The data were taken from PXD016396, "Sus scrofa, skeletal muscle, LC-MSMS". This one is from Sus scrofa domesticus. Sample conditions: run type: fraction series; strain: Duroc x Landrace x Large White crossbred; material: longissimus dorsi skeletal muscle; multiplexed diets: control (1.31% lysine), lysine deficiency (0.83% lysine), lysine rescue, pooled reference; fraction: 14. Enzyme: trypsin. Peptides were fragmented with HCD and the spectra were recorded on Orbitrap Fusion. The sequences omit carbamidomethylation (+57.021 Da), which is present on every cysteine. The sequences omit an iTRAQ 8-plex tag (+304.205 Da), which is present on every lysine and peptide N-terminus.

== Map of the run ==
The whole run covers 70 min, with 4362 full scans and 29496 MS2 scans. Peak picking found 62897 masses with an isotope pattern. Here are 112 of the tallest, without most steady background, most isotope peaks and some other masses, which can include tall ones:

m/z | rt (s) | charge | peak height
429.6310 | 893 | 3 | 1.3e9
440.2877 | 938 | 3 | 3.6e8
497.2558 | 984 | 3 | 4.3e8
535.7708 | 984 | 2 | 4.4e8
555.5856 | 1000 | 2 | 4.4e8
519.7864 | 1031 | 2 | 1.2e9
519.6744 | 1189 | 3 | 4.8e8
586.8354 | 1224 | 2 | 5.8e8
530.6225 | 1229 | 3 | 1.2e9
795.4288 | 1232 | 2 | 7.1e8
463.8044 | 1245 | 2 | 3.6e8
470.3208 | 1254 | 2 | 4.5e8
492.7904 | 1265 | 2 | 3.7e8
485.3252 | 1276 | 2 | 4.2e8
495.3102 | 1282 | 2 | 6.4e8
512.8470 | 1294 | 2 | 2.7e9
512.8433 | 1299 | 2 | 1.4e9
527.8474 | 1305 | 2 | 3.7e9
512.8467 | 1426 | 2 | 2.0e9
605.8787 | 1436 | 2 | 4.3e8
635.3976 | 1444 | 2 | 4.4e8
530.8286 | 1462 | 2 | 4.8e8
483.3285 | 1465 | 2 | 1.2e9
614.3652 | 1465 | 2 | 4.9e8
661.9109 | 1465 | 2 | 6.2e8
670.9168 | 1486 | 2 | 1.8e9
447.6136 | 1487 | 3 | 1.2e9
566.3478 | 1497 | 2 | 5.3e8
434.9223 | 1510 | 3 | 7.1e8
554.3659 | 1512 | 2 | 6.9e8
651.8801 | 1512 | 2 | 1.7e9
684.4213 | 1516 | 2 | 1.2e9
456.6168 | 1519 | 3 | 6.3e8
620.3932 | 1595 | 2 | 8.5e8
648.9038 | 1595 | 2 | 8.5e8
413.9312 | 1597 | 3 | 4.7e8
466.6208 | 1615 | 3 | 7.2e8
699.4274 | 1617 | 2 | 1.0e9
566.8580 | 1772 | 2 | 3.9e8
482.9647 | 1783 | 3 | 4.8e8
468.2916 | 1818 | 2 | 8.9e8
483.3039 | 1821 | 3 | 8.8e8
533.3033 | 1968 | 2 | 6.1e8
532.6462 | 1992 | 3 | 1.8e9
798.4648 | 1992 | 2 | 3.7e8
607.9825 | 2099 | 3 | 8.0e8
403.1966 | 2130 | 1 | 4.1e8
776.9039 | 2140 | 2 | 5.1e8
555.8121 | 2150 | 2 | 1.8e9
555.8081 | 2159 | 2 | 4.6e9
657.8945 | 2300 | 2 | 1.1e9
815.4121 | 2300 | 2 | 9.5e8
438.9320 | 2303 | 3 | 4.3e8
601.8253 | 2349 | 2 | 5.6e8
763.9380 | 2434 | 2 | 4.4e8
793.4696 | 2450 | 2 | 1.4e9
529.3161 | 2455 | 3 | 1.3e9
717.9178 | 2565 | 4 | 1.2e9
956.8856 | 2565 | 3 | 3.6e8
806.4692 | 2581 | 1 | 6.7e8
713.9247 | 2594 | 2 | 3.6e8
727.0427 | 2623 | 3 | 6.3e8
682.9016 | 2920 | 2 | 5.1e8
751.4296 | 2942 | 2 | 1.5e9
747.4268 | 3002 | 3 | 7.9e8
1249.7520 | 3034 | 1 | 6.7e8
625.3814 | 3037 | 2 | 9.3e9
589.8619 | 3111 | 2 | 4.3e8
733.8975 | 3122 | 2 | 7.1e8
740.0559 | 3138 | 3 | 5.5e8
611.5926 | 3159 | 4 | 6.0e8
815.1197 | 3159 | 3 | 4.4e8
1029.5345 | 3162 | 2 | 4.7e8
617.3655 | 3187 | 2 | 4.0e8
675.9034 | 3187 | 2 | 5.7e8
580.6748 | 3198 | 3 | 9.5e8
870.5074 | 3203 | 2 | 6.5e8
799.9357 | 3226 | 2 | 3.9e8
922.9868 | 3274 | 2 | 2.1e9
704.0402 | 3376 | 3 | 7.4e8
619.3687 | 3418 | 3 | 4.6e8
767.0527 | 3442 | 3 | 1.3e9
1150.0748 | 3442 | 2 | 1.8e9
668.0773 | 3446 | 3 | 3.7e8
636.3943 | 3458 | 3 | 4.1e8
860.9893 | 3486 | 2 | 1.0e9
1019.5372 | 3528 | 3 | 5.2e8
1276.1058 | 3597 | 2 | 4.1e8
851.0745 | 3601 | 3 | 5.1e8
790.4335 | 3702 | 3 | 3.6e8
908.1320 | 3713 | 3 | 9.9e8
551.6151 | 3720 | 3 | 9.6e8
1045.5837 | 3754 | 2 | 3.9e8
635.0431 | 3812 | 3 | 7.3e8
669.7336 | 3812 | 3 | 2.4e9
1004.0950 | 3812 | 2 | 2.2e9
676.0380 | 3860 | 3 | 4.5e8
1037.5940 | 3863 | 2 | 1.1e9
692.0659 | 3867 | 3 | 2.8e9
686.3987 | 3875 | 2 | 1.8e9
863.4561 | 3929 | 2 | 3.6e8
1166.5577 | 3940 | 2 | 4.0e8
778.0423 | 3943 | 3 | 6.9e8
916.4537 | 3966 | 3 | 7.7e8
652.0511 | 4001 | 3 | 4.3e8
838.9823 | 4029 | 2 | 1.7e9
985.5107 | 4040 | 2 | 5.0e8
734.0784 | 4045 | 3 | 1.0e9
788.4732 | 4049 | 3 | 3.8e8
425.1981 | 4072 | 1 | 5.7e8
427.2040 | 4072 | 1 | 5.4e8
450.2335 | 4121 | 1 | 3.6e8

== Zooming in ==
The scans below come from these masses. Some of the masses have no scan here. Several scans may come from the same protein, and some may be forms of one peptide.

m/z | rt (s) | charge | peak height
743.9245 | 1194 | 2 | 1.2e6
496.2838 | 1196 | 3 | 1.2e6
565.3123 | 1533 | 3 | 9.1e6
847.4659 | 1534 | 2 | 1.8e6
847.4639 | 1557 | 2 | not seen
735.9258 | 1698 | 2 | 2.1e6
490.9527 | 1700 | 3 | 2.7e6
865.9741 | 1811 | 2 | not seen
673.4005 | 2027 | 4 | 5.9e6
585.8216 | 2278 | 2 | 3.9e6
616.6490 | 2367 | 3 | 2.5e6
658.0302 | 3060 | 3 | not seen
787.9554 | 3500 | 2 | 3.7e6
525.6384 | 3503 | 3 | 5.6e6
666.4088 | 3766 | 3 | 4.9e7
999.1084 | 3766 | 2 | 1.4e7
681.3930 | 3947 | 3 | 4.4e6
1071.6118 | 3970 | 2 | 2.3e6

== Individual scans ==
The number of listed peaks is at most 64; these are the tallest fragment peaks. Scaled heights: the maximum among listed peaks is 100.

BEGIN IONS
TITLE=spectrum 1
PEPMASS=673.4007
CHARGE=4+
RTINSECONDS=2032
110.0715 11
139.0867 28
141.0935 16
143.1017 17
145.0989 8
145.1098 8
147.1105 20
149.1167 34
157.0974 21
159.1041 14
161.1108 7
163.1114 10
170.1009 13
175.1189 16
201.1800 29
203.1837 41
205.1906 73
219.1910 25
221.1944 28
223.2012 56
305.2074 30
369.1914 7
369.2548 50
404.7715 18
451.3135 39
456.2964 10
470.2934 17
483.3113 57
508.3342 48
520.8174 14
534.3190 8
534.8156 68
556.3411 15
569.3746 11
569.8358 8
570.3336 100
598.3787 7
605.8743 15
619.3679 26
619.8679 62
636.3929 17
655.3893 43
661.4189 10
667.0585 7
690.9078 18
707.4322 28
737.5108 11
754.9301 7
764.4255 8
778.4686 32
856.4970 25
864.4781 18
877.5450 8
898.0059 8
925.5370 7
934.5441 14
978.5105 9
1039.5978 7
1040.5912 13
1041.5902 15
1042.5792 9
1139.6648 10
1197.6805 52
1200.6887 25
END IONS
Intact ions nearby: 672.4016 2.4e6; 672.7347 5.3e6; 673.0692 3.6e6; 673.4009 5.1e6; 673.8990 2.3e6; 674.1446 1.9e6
Putative IDs: none found

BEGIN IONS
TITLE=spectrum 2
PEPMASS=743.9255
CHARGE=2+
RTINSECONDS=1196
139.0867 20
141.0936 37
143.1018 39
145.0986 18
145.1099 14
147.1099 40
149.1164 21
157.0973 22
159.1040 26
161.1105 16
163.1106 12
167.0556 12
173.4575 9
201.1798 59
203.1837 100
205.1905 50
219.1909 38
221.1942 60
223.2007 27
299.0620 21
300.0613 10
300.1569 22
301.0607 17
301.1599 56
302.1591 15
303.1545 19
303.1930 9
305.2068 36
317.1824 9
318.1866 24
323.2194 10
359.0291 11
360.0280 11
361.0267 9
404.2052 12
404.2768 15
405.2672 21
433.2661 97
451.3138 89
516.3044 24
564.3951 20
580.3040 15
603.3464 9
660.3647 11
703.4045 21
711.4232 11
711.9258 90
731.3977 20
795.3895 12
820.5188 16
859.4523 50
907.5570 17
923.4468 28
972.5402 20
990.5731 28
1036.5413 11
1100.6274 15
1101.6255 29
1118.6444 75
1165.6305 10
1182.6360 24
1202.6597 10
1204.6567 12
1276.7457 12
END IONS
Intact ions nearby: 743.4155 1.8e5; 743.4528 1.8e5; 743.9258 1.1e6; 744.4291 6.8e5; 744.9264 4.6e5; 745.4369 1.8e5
Putative IDs: {"QM(ox)SGAQIK": 0.99}
Peaks accounted for: 451.3138 is y1+, 564.3951 is y2+, 820.5188 is y5+, 907.5570 is y6+, 433.2661 is b1+, 580.3040 is b2+, 795.3895 is b5+, 923.4468 is b6+, 1036.5413 is b7+, 990.5731 is y7-CH4SO+, 516.3044 is b2-CH4SO+, 859.4523 is b6-CH4SO+, 405.2672 is a1+, 711.9258 is precursor-CH4SO++

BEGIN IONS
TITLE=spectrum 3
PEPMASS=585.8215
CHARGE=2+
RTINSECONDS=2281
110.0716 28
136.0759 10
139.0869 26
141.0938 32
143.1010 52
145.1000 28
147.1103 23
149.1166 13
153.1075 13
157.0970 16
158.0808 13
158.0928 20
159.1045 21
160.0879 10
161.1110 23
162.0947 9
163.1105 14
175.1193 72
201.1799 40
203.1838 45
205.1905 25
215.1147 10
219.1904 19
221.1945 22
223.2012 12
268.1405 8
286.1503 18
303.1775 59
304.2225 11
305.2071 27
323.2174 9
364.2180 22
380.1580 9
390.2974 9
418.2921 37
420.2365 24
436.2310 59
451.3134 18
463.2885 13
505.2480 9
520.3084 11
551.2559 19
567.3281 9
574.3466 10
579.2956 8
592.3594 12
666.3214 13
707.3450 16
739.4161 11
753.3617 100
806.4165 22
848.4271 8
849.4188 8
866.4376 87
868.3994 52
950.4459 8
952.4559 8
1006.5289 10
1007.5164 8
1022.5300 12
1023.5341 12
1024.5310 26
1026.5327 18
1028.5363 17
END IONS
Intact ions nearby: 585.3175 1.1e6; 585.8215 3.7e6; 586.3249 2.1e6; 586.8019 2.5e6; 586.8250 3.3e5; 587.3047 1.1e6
Putative IDs: {"ISSFEQR": 0.99}
Peaks accounted for: 175.1193 is y1+, 303.1775 is y2+, 579.2956 is y4+, 666.3214 is y5+, 753.3617 is y6+, 418.2921 is b1+, 592.3594 is b3+, 739.4161 is b4+, 158.0928 is y1-NH3+, 286.1503 is y2-NH3+, 574.3466 is b3-H2O+, 390.2974 is a1+

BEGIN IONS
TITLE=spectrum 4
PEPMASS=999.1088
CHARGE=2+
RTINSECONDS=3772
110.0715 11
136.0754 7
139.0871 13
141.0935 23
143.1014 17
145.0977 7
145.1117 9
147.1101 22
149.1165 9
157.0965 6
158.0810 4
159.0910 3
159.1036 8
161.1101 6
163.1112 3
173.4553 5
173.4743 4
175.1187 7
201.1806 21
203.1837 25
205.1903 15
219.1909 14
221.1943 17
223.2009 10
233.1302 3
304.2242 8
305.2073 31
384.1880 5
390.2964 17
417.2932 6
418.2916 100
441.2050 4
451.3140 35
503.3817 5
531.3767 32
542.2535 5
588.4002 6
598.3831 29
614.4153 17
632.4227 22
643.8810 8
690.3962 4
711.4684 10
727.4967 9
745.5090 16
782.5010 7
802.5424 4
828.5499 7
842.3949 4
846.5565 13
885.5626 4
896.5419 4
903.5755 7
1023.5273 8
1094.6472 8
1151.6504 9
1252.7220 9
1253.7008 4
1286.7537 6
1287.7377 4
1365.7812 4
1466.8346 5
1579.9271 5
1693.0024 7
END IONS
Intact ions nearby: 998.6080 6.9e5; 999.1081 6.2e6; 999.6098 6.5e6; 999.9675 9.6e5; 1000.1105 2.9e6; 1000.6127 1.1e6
Putative IDs: {"IITLTGPTNAIFK": 0.99}
Peaks accounted for: 451.3140 is y1+, 598.3831 is y2+, 711.4684 is y3+, 782.5010 is y4+, 896.5419 is y5+, 1094.6472 is y7+, 1151.6504 is y8+, 1252.7220 is y9+, 1365.7812 is y10+, 1466.8346 is y11+, 1579.9271 is y12+, 418.2916 is b1+, 531.3767 is b2+, 632.4227 is b3+, 745.5090 is b4+, 846.5565 is b5+, 903.5755 is b6+, 1286.7537 is b10+, 614.4153 is b3-H2O+, 727.4967 is b4-H2O+, 828.5499 is b5-H2O+, 885.5626 is b6-H2O+, 390.2964 is a1+, 503.3817 is a2+, 384.1880 is internal-PTNA

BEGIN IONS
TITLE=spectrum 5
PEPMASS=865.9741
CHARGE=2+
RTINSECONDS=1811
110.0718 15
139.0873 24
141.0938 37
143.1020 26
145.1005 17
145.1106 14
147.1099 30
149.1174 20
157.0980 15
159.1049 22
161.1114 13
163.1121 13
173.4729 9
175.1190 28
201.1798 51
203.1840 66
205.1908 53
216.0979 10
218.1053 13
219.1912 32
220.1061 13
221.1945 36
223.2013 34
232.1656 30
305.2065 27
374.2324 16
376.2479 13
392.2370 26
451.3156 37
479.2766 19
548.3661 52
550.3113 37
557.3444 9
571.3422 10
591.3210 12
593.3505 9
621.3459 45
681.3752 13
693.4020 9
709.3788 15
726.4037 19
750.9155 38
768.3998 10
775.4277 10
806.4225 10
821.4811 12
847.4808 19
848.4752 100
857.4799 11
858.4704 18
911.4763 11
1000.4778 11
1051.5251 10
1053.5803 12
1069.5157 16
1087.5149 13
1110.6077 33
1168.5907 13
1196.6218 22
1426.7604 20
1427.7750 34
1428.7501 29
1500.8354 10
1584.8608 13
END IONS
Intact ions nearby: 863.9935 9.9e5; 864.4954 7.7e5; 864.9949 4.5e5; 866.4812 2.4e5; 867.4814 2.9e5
Putative IDs: {"SSAAPGVTMSSK": 0.99}
Peaks accounted for: 451.3156 is y1+, 857.4799 is y5+, 1110.6077 is y8+, 591.3210 is y9++, 392.2370 is b1+, 479.2766 is b2+, 550.3113 is b3+, 621.3459 is b4+, 775.4277 is b6+, 593.3505 is a4+

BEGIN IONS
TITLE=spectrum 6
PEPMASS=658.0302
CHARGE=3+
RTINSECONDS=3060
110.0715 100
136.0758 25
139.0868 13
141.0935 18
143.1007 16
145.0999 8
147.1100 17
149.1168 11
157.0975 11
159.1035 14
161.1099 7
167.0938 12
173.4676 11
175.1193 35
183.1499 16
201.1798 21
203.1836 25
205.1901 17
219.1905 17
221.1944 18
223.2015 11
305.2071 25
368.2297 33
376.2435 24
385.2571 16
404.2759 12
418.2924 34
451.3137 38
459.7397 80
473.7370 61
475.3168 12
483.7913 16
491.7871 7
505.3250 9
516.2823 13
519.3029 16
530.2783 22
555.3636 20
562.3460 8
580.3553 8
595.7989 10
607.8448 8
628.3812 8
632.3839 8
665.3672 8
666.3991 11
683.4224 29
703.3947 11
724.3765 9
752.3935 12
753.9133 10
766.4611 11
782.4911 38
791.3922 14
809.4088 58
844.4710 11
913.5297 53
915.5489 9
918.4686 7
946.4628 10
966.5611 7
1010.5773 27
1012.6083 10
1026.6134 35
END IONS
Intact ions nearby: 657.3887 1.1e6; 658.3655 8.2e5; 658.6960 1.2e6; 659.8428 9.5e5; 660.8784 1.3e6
Putative IDs: {"ISCSGHLMVQGLPIR": 0.99}
Peaks accounted for: 175.1193 is y1+, 385.2571 is y3+, 555.3636 is y5+, 683.4224 is y6+, 782.4911 is y7+, 913.5297 is y8+, 1026.6134 is y9+, 418.2924 is b1+, 505.3250 is b2+, 665.3672 is b3+, 752.3935 is b4+, 809.4088 is b5+, 946.4628 is b6+, 473.7370 is b6++, 530.2783 is b7++, 595.7989 is b8++, 368.2297 is y3-NH3+, 666.3991 is y6-NH3+, 791.3922 is b5-H2O+, 110.0715 is H immonium

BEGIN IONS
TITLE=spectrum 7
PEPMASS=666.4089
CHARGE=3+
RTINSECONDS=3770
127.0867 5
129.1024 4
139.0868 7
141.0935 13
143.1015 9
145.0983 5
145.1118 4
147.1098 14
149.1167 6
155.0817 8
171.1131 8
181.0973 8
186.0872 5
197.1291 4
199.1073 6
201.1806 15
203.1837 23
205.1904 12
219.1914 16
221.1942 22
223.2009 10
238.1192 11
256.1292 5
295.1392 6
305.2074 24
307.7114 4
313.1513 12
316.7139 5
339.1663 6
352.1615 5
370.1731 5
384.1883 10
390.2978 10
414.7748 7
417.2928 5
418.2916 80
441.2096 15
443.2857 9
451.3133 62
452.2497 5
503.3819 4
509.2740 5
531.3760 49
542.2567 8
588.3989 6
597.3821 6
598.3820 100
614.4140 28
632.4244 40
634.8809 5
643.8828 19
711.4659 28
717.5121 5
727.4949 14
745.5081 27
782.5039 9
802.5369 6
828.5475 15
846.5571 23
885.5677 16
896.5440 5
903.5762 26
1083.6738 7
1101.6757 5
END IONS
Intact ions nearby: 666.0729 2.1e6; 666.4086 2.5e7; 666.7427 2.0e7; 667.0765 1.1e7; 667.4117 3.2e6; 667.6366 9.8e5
The same neutral mass as scan 4, in a different charge state and at about the same time. Shared peaks include that scan's b4+, b5+, b6+, y1+, y2+, y3+, y4+ and y5+.
Putative IDs: {"IITLTGPTNAIFK": 0.99}
Peaks accounted for: 451.3133 is y1+, 598.3820 is y2+, 711.4659 is y3+, 782.5039 is y4+, 896.5440 is y5+, 418.2916 is b1+, 531.3760 is b2+, 632.4244 is b3+, 745.5081 is b4+, 846.5571 is b5+, 903.5762 is b6+, 1101.6757 is b8+, 614.4140 is b3-H2O+, 727.4949 is b4-H2O+, 828.5475 is b5-H2O+, 885.5677 is b6-H2O+, 1083.6738 is b8-H2O+, 390.2978 is a1+, 503.3819 is a2+, 717.5121 is a4+, 127.0867 is internal-GP-CO, 155.0817 is internal-GP, 171.1131 is internal-PT-CO, 181.0973 is internal-PT-H2O, 186.0872 is internal-NA, 199.1073 is internal-PT, 238.1192 is internal-TGP-H2O, 256.1292 is internal-TGP, 295.1392 is internal-PTN-H2O, 313.1513 is internal-PTN, 384.1883 is internal-PTNA

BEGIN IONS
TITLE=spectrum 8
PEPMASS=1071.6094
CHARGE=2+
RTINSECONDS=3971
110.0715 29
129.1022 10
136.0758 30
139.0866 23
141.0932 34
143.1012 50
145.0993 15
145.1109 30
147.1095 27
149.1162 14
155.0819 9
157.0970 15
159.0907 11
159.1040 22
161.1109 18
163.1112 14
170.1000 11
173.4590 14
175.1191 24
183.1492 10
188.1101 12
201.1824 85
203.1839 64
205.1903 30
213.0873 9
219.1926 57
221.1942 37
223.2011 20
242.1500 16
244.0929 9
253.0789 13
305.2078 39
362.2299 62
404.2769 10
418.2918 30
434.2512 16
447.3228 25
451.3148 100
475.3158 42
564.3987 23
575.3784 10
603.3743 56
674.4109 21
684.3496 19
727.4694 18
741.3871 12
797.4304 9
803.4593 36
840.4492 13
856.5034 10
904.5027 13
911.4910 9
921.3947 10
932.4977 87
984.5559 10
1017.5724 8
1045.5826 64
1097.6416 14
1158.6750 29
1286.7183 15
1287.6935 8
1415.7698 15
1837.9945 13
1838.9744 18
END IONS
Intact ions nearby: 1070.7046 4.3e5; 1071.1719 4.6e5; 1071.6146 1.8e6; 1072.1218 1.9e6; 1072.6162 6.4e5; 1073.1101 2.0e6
Putative IDs: {"GLQAEEILQEYLK": 0.99}
Peaks accounted for: 451.3148 is y1+, 564.3987 is y2+, 727.4694 is y3+, 856.5034 is y4+, 984.5559 is y5+, 1097.6416 is y6+, 362.2299 is b1+, 475.3158 is b2+, 603.3743 is b3+, 674.4109 is b4+, 803.4593 is b5+, 932.4977 is b6+, 1045.5826 is b7+, 1158.6750 is b8+, 1286.7183 is b9+, 1415.7698 is b10+, 447.3228 is a2+, 575.3784 is a3+, 904.5027 is a6+, 242.1500 is internal-LQ, 136.0758 is Y immonium

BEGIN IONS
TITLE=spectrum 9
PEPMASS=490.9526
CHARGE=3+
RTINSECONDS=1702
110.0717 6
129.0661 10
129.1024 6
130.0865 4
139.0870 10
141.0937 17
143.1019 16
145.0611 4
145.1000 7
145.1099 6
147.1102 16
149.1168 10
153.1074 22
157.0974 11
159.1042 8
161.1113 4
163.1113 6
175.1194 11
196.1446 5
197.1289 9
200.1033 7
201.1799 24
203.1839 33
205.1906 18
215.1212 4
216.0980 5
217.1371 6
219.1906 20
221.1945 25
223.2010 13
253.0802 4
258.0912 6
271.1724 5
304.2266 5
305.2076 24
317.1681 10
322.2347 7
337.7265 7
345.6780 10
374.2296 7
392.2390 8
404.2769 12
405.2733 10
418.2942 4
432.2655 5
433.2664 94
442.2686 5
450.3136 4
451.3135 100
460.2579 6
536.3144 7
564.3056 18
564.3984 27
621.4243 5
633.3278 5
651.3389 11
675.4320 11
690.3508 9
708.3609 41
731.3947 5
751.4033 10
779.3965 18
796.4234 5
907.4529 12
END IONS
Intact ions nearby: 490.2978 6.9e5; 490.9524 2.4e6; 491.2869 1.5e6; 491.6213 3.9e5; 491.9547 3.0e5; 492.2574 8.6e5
Relative to scan 2, the neutral mass is about 16.00 Da lighter. Shared peaks include scan 2's b1+, y1+ and y2+. Moved by the same mass: that scan's b2+ to 564.3056, b5+ to 779.3965, b6+ to 907.4529.
Putative IDs: {"QMSGAQIK": 0.99}
Peaks accounted for: 451.3135 is y1+, 564.3984 is y2+, 433.2664 is b1+, 564.3056 is b2+, 651.3389 is b3+, 708.3609 is b4+, 779.3965 is b5+, 907.4529 is b6+, 675.4320 is y3-NH3+, 633.3278 is b3-H2O+, 690.3508 is b4-H2O+, 405.2733 is a1+, 536.3144 is a2+, 751.4033 is a5+, 129.0661 is internal-GA, 145.0611 is internal-SG, 200.1033 is internal-AQ, 216.0980 is internal-SGA, 305.2076 is cleaved tag

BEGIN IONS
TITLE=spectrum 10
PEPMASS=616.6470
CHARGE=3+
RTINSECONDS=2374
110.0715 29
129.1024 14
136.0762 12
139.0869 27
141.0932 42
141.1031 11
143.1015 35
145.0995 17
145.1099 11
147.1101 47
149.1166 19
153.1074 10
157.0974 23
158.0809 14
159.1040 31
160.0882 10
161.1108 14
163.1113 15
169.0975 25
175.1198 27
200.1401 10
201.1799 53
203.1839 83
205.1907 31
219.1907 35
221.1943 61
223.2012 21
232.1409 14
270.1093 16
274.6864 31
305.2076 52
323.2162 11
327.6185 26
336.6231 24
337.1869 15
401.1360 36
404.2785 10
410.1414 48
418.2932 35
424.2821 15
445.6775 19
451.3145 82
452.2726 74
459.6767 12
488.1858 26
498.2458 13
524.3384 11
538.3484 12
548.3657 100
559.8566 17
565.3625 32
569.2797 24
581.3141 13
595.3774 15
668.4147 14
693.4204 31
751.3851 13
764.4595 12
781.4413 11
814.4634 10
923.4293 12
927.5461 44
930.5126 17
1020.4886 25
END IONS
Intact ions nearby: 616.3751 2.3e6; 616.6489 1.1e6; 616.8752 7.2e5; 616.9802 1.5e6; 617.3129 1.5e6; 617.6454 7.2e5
Putative IDs: {"FLQAP(ox)GDMVAHEGR": 0.60, "FLQAPGDM(ox)VAHEGR": 0.35}
Peaks accounted for, assuming the first: 175.1198 is y1+, 232.1409 is y2+, 498.2458 is y4+, 569.2797 is y5+, 452.2726 is b1+, 565.3625 is b2+, 693.4204 is b3+, 764.4595 is b4+, 424.2821 is a1+, 110.0715 is H immonium

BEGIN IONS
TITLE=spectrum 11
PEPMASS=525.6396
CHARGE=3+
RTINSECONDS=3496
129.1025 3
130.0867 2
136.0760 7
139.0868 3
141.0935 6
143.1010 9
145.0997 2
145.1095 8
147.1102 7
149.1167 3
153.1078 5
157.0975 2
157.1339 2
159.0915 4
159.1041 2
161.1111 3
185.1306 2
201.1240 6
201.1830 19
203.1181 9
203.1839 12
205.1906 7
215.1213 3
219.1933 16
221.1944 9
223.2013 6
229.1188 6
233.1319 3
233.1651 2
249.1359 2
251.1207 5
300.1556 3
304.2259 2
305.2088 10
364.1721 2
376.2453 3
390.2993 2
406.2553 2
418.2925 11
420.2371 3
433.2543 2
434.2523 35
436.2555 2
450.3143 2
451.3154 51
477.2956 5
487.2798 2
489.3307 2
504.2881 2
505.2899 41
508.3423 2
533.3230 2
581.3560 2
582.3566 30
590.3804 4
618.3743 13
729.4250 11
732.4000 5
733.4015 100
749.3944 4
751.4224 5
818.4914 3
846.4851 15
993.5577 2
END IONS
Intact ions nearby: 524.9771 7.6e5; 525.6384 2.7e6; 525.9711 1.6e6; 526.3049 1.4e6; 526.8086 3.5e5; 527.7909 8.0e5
Putative IDs: {"EAIDIFMK": 0.99}
Peaks accounted for: 451.3154 is y1+, 582.3566 is y2+, 729.4250 is y3+, 434.2523 is b1+, 505.2899 is b2+, 618.3743 is b3+, 733.4015 is b4+, 846.4851 is b5+, 993.5577 is b6+, 487.2798 is b2-H2O+, 406.2553 is a1+, 477.2956 is a2+, 590.3804 is a3+, 818.4914 is a5+, 201.1240 is internal-ID-CO, 229.1188 is internal-ID, 300.1556 is internal-AID, 305.2088 is cleaved tag

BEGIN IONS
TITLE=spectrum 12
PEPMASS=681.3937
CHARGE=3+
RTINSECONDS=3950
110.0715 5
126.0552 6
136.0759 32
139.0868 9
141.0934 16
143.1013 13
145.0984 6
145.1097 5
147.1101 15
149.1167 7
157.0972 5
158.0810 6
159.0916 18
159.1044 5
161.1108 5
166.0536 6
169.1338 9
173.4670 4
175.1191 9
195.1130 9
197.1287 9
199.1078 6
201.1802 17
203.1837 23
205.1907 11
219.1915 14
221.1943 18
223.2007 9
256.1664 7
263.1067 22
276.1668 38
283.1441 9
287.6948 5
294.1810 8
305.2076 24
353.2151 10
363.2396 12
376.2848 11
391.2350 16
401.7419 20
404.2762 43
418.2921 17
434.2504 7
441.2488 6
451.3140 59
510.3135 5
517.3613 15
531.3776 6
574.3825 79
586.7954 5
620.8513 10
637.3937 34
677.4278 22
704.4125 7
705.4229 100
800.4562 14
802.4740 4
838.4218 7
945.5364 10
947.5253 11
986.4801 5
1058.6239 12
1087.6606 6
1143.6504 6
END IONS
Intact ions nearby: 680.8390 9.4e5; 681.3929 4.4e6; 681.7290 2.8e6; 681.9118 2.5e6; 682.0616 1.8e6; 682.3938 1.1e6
Putative IDs: {"VIGMPPPVFYWK": 0.99}
Peaks accounted for: 451.3140 is y1+, 637.3937 is y2+, 800.4562 is y3+, 947.5253 is y4+, 1143.6504 is y6+, 620.8513 is y7++, 404.2762 is b1+, 517.3613 is b2+, 574.3825 is b3+, 705.4229 is b4+, 802.4740 is b5+, 376.2848 is a1+, 677.4278 is a4+, 169.1338 is internal-PV-CO, 195.1130 is internal-PP, 197.1287 is internal-PV, 294.1810 is internal-PPV, 441.2488 is internal-PPVF, 136.0759 is Y immonium, 159.0916 is W immonium

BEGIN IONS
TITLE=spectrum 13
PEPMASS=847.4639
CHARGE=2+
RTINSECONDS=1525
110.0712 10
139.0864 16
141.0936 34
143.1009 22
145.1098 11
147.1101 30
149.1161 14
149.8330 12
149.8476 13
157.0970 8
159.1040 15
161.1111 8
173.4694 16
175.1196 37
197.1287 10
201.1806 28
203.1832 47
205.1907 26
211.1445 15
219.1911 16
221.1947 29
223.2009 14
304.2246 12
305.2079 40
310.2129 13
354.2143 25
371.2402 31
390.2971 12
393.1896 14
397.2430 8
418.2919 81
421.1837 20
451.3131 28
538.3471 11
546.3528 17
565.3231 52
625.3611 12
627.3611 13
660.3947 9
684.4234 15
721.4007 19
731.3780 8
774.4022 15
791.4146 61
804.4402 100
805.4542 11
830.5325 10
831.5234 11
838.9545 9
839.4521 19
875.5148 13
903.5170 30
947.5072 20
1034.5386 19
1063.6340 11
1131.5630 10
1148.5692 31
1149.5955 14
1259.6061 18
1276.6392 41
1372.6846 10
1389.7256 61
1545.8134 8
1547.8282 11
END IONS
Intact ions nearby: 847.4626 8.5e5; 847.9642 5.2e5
Putative IDs: {"LQNSGVPEGHPVR": 0.99}
Peaks accounted for: 175.1196 is y1+, 371.2402 is y3+, 565.3231 is y5+, 791.4146 is y7+, 947.5072 is y9+, 1034.5386 is y10+, 1148.5692 is y11+, 1276.6392 is y12+, 418.2919 is b1+, 546.3528 is b2+, 660.3947 is b3+, 804.4402 is b5+, 903.5170 is b6+, 354.2143 is y3-NH3+, 774.4022 is y7-NH3+, 1131.5630 is y11-NH3+, 1259.6061 is y12-NH3+, 390.2971 is a1+, 838.9545 is precursor-NH3++, 157.0970 is internal-GV, 197.1287 is internal-VP, 421.1837 is internal-PEGH, 110.0712 is H immonium

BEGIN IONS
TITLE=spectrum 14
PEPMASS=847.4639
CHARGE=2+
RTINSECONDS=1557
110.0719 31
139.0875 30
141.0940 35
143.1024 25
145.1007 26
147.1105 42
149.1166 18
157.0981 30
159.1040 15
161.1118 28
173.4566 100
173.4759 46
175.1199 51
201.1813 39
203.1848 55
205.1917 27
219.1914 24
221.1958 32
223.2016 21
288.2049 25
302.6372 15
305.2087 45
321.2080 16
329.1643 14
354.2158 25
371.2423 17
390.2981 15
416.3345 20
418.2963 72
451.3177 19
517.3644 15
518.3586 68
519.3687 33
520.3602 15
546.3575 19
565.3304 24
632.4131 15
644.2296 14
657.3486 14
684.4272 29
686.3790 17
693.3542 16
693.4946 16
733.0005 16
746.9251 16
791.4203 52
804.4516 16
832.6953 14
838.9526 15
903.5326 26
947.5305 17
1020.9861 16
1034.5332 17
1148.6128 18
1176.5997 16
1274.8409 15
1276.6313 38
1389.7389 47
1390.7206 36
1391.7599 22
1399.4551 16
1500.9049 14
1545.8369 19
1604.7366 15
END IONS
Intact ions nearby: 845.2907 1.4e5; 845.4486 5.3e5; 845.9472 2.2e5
Same precursor as scan 13. Recurring here: scan 13's b5+, b6+, y1+, y3+, y5+, y7+, y10+ and y12+.
Putative IDs: {"LQNSGVPEGHPVR": 0.99}
Peaks accounted for: 175.1199 is y1+, 371.2423 is y3+, 565.3304 is y5+, 791.4203 is y7+, 1034.5332 is y10+, 1276.6313 is y12+, 418.2963 is b1+, 546.3575 is b2+, 804.4516 is b5+, 903.5326 is b6+, 354.2158 is y3-NH3+, 390.2981 is a1+, 518.3586 is a2+, 632.4131 is a3+, 838.9526 is precursor-NH3++, 110.0719 is H immonium

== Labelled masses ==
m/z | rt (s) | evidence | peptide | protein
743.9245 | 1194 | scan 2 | QM(ox)SGAQIK | PCBP2
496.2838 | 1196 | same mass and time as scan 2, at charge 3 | QM(ox)SGAQIK | PCBP2
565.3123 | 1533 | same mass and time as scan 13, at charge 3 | LQNSGVPEGHPVR | MYPN
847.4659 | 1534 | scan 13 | LQNSGVPEGHPVR | MYPN
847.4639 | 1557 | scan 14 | LQNSGVPEGHPVR | MYPN
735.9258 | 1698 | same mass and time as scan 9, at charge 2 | QMSGAQIK | PCBP2
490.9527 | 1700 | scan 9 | QMSGAQIK | PCBP2
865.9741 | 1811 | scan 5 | SSAAPGVTMSSK | MYPN
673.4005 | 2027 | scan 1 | unlabelled | -
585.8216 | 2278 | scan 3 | ISSFEQR | MYPN
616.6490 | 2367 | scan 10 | FLQAP(ox)GDMVAHEGR (site uncertain) | MYPN
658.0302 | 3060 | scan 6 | ISCSGHLMVQGLPIR | MYPN
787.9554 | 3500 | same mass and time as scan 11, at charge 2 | EAIDIFMK | GBP1
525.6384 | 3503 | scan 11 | EAIDIFMK | GBP1
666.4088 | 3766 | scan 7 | IITLTGPTNAIFK | a variant or close relative of PCBP2
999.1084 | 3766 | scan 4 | IITLTGPTNAIFK | a variant or close relative of PCBP2
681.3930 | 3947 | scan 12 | VIGMPPPVFYWK | MYPN
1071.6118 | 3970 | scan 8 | GLQAEEILQEYLK | GBP1

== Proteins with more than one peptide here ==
- Scans 2, 4, 7 and 9: 2 peptides of Poly(rC) binding protein 2 (PCBP2, A0A5G2QDP8) or of its close relatives.
- Scans 3, 5, 6, 10, 12, 13 and 14: 6 peptides of Myopalladin (MYPN, A0A8D0W447). These scans cover residues 697-708, 905-911, 1028-1042, 1075-1088, 1178-1190 and 1195-1206 of its 1320 residues.
- Scans 8 and 11: 2 peptides of Guanylate binding protein 1 (GBP1, W5TZE9). These scans cover residues 360-367 and 451-463 of its 590 residues.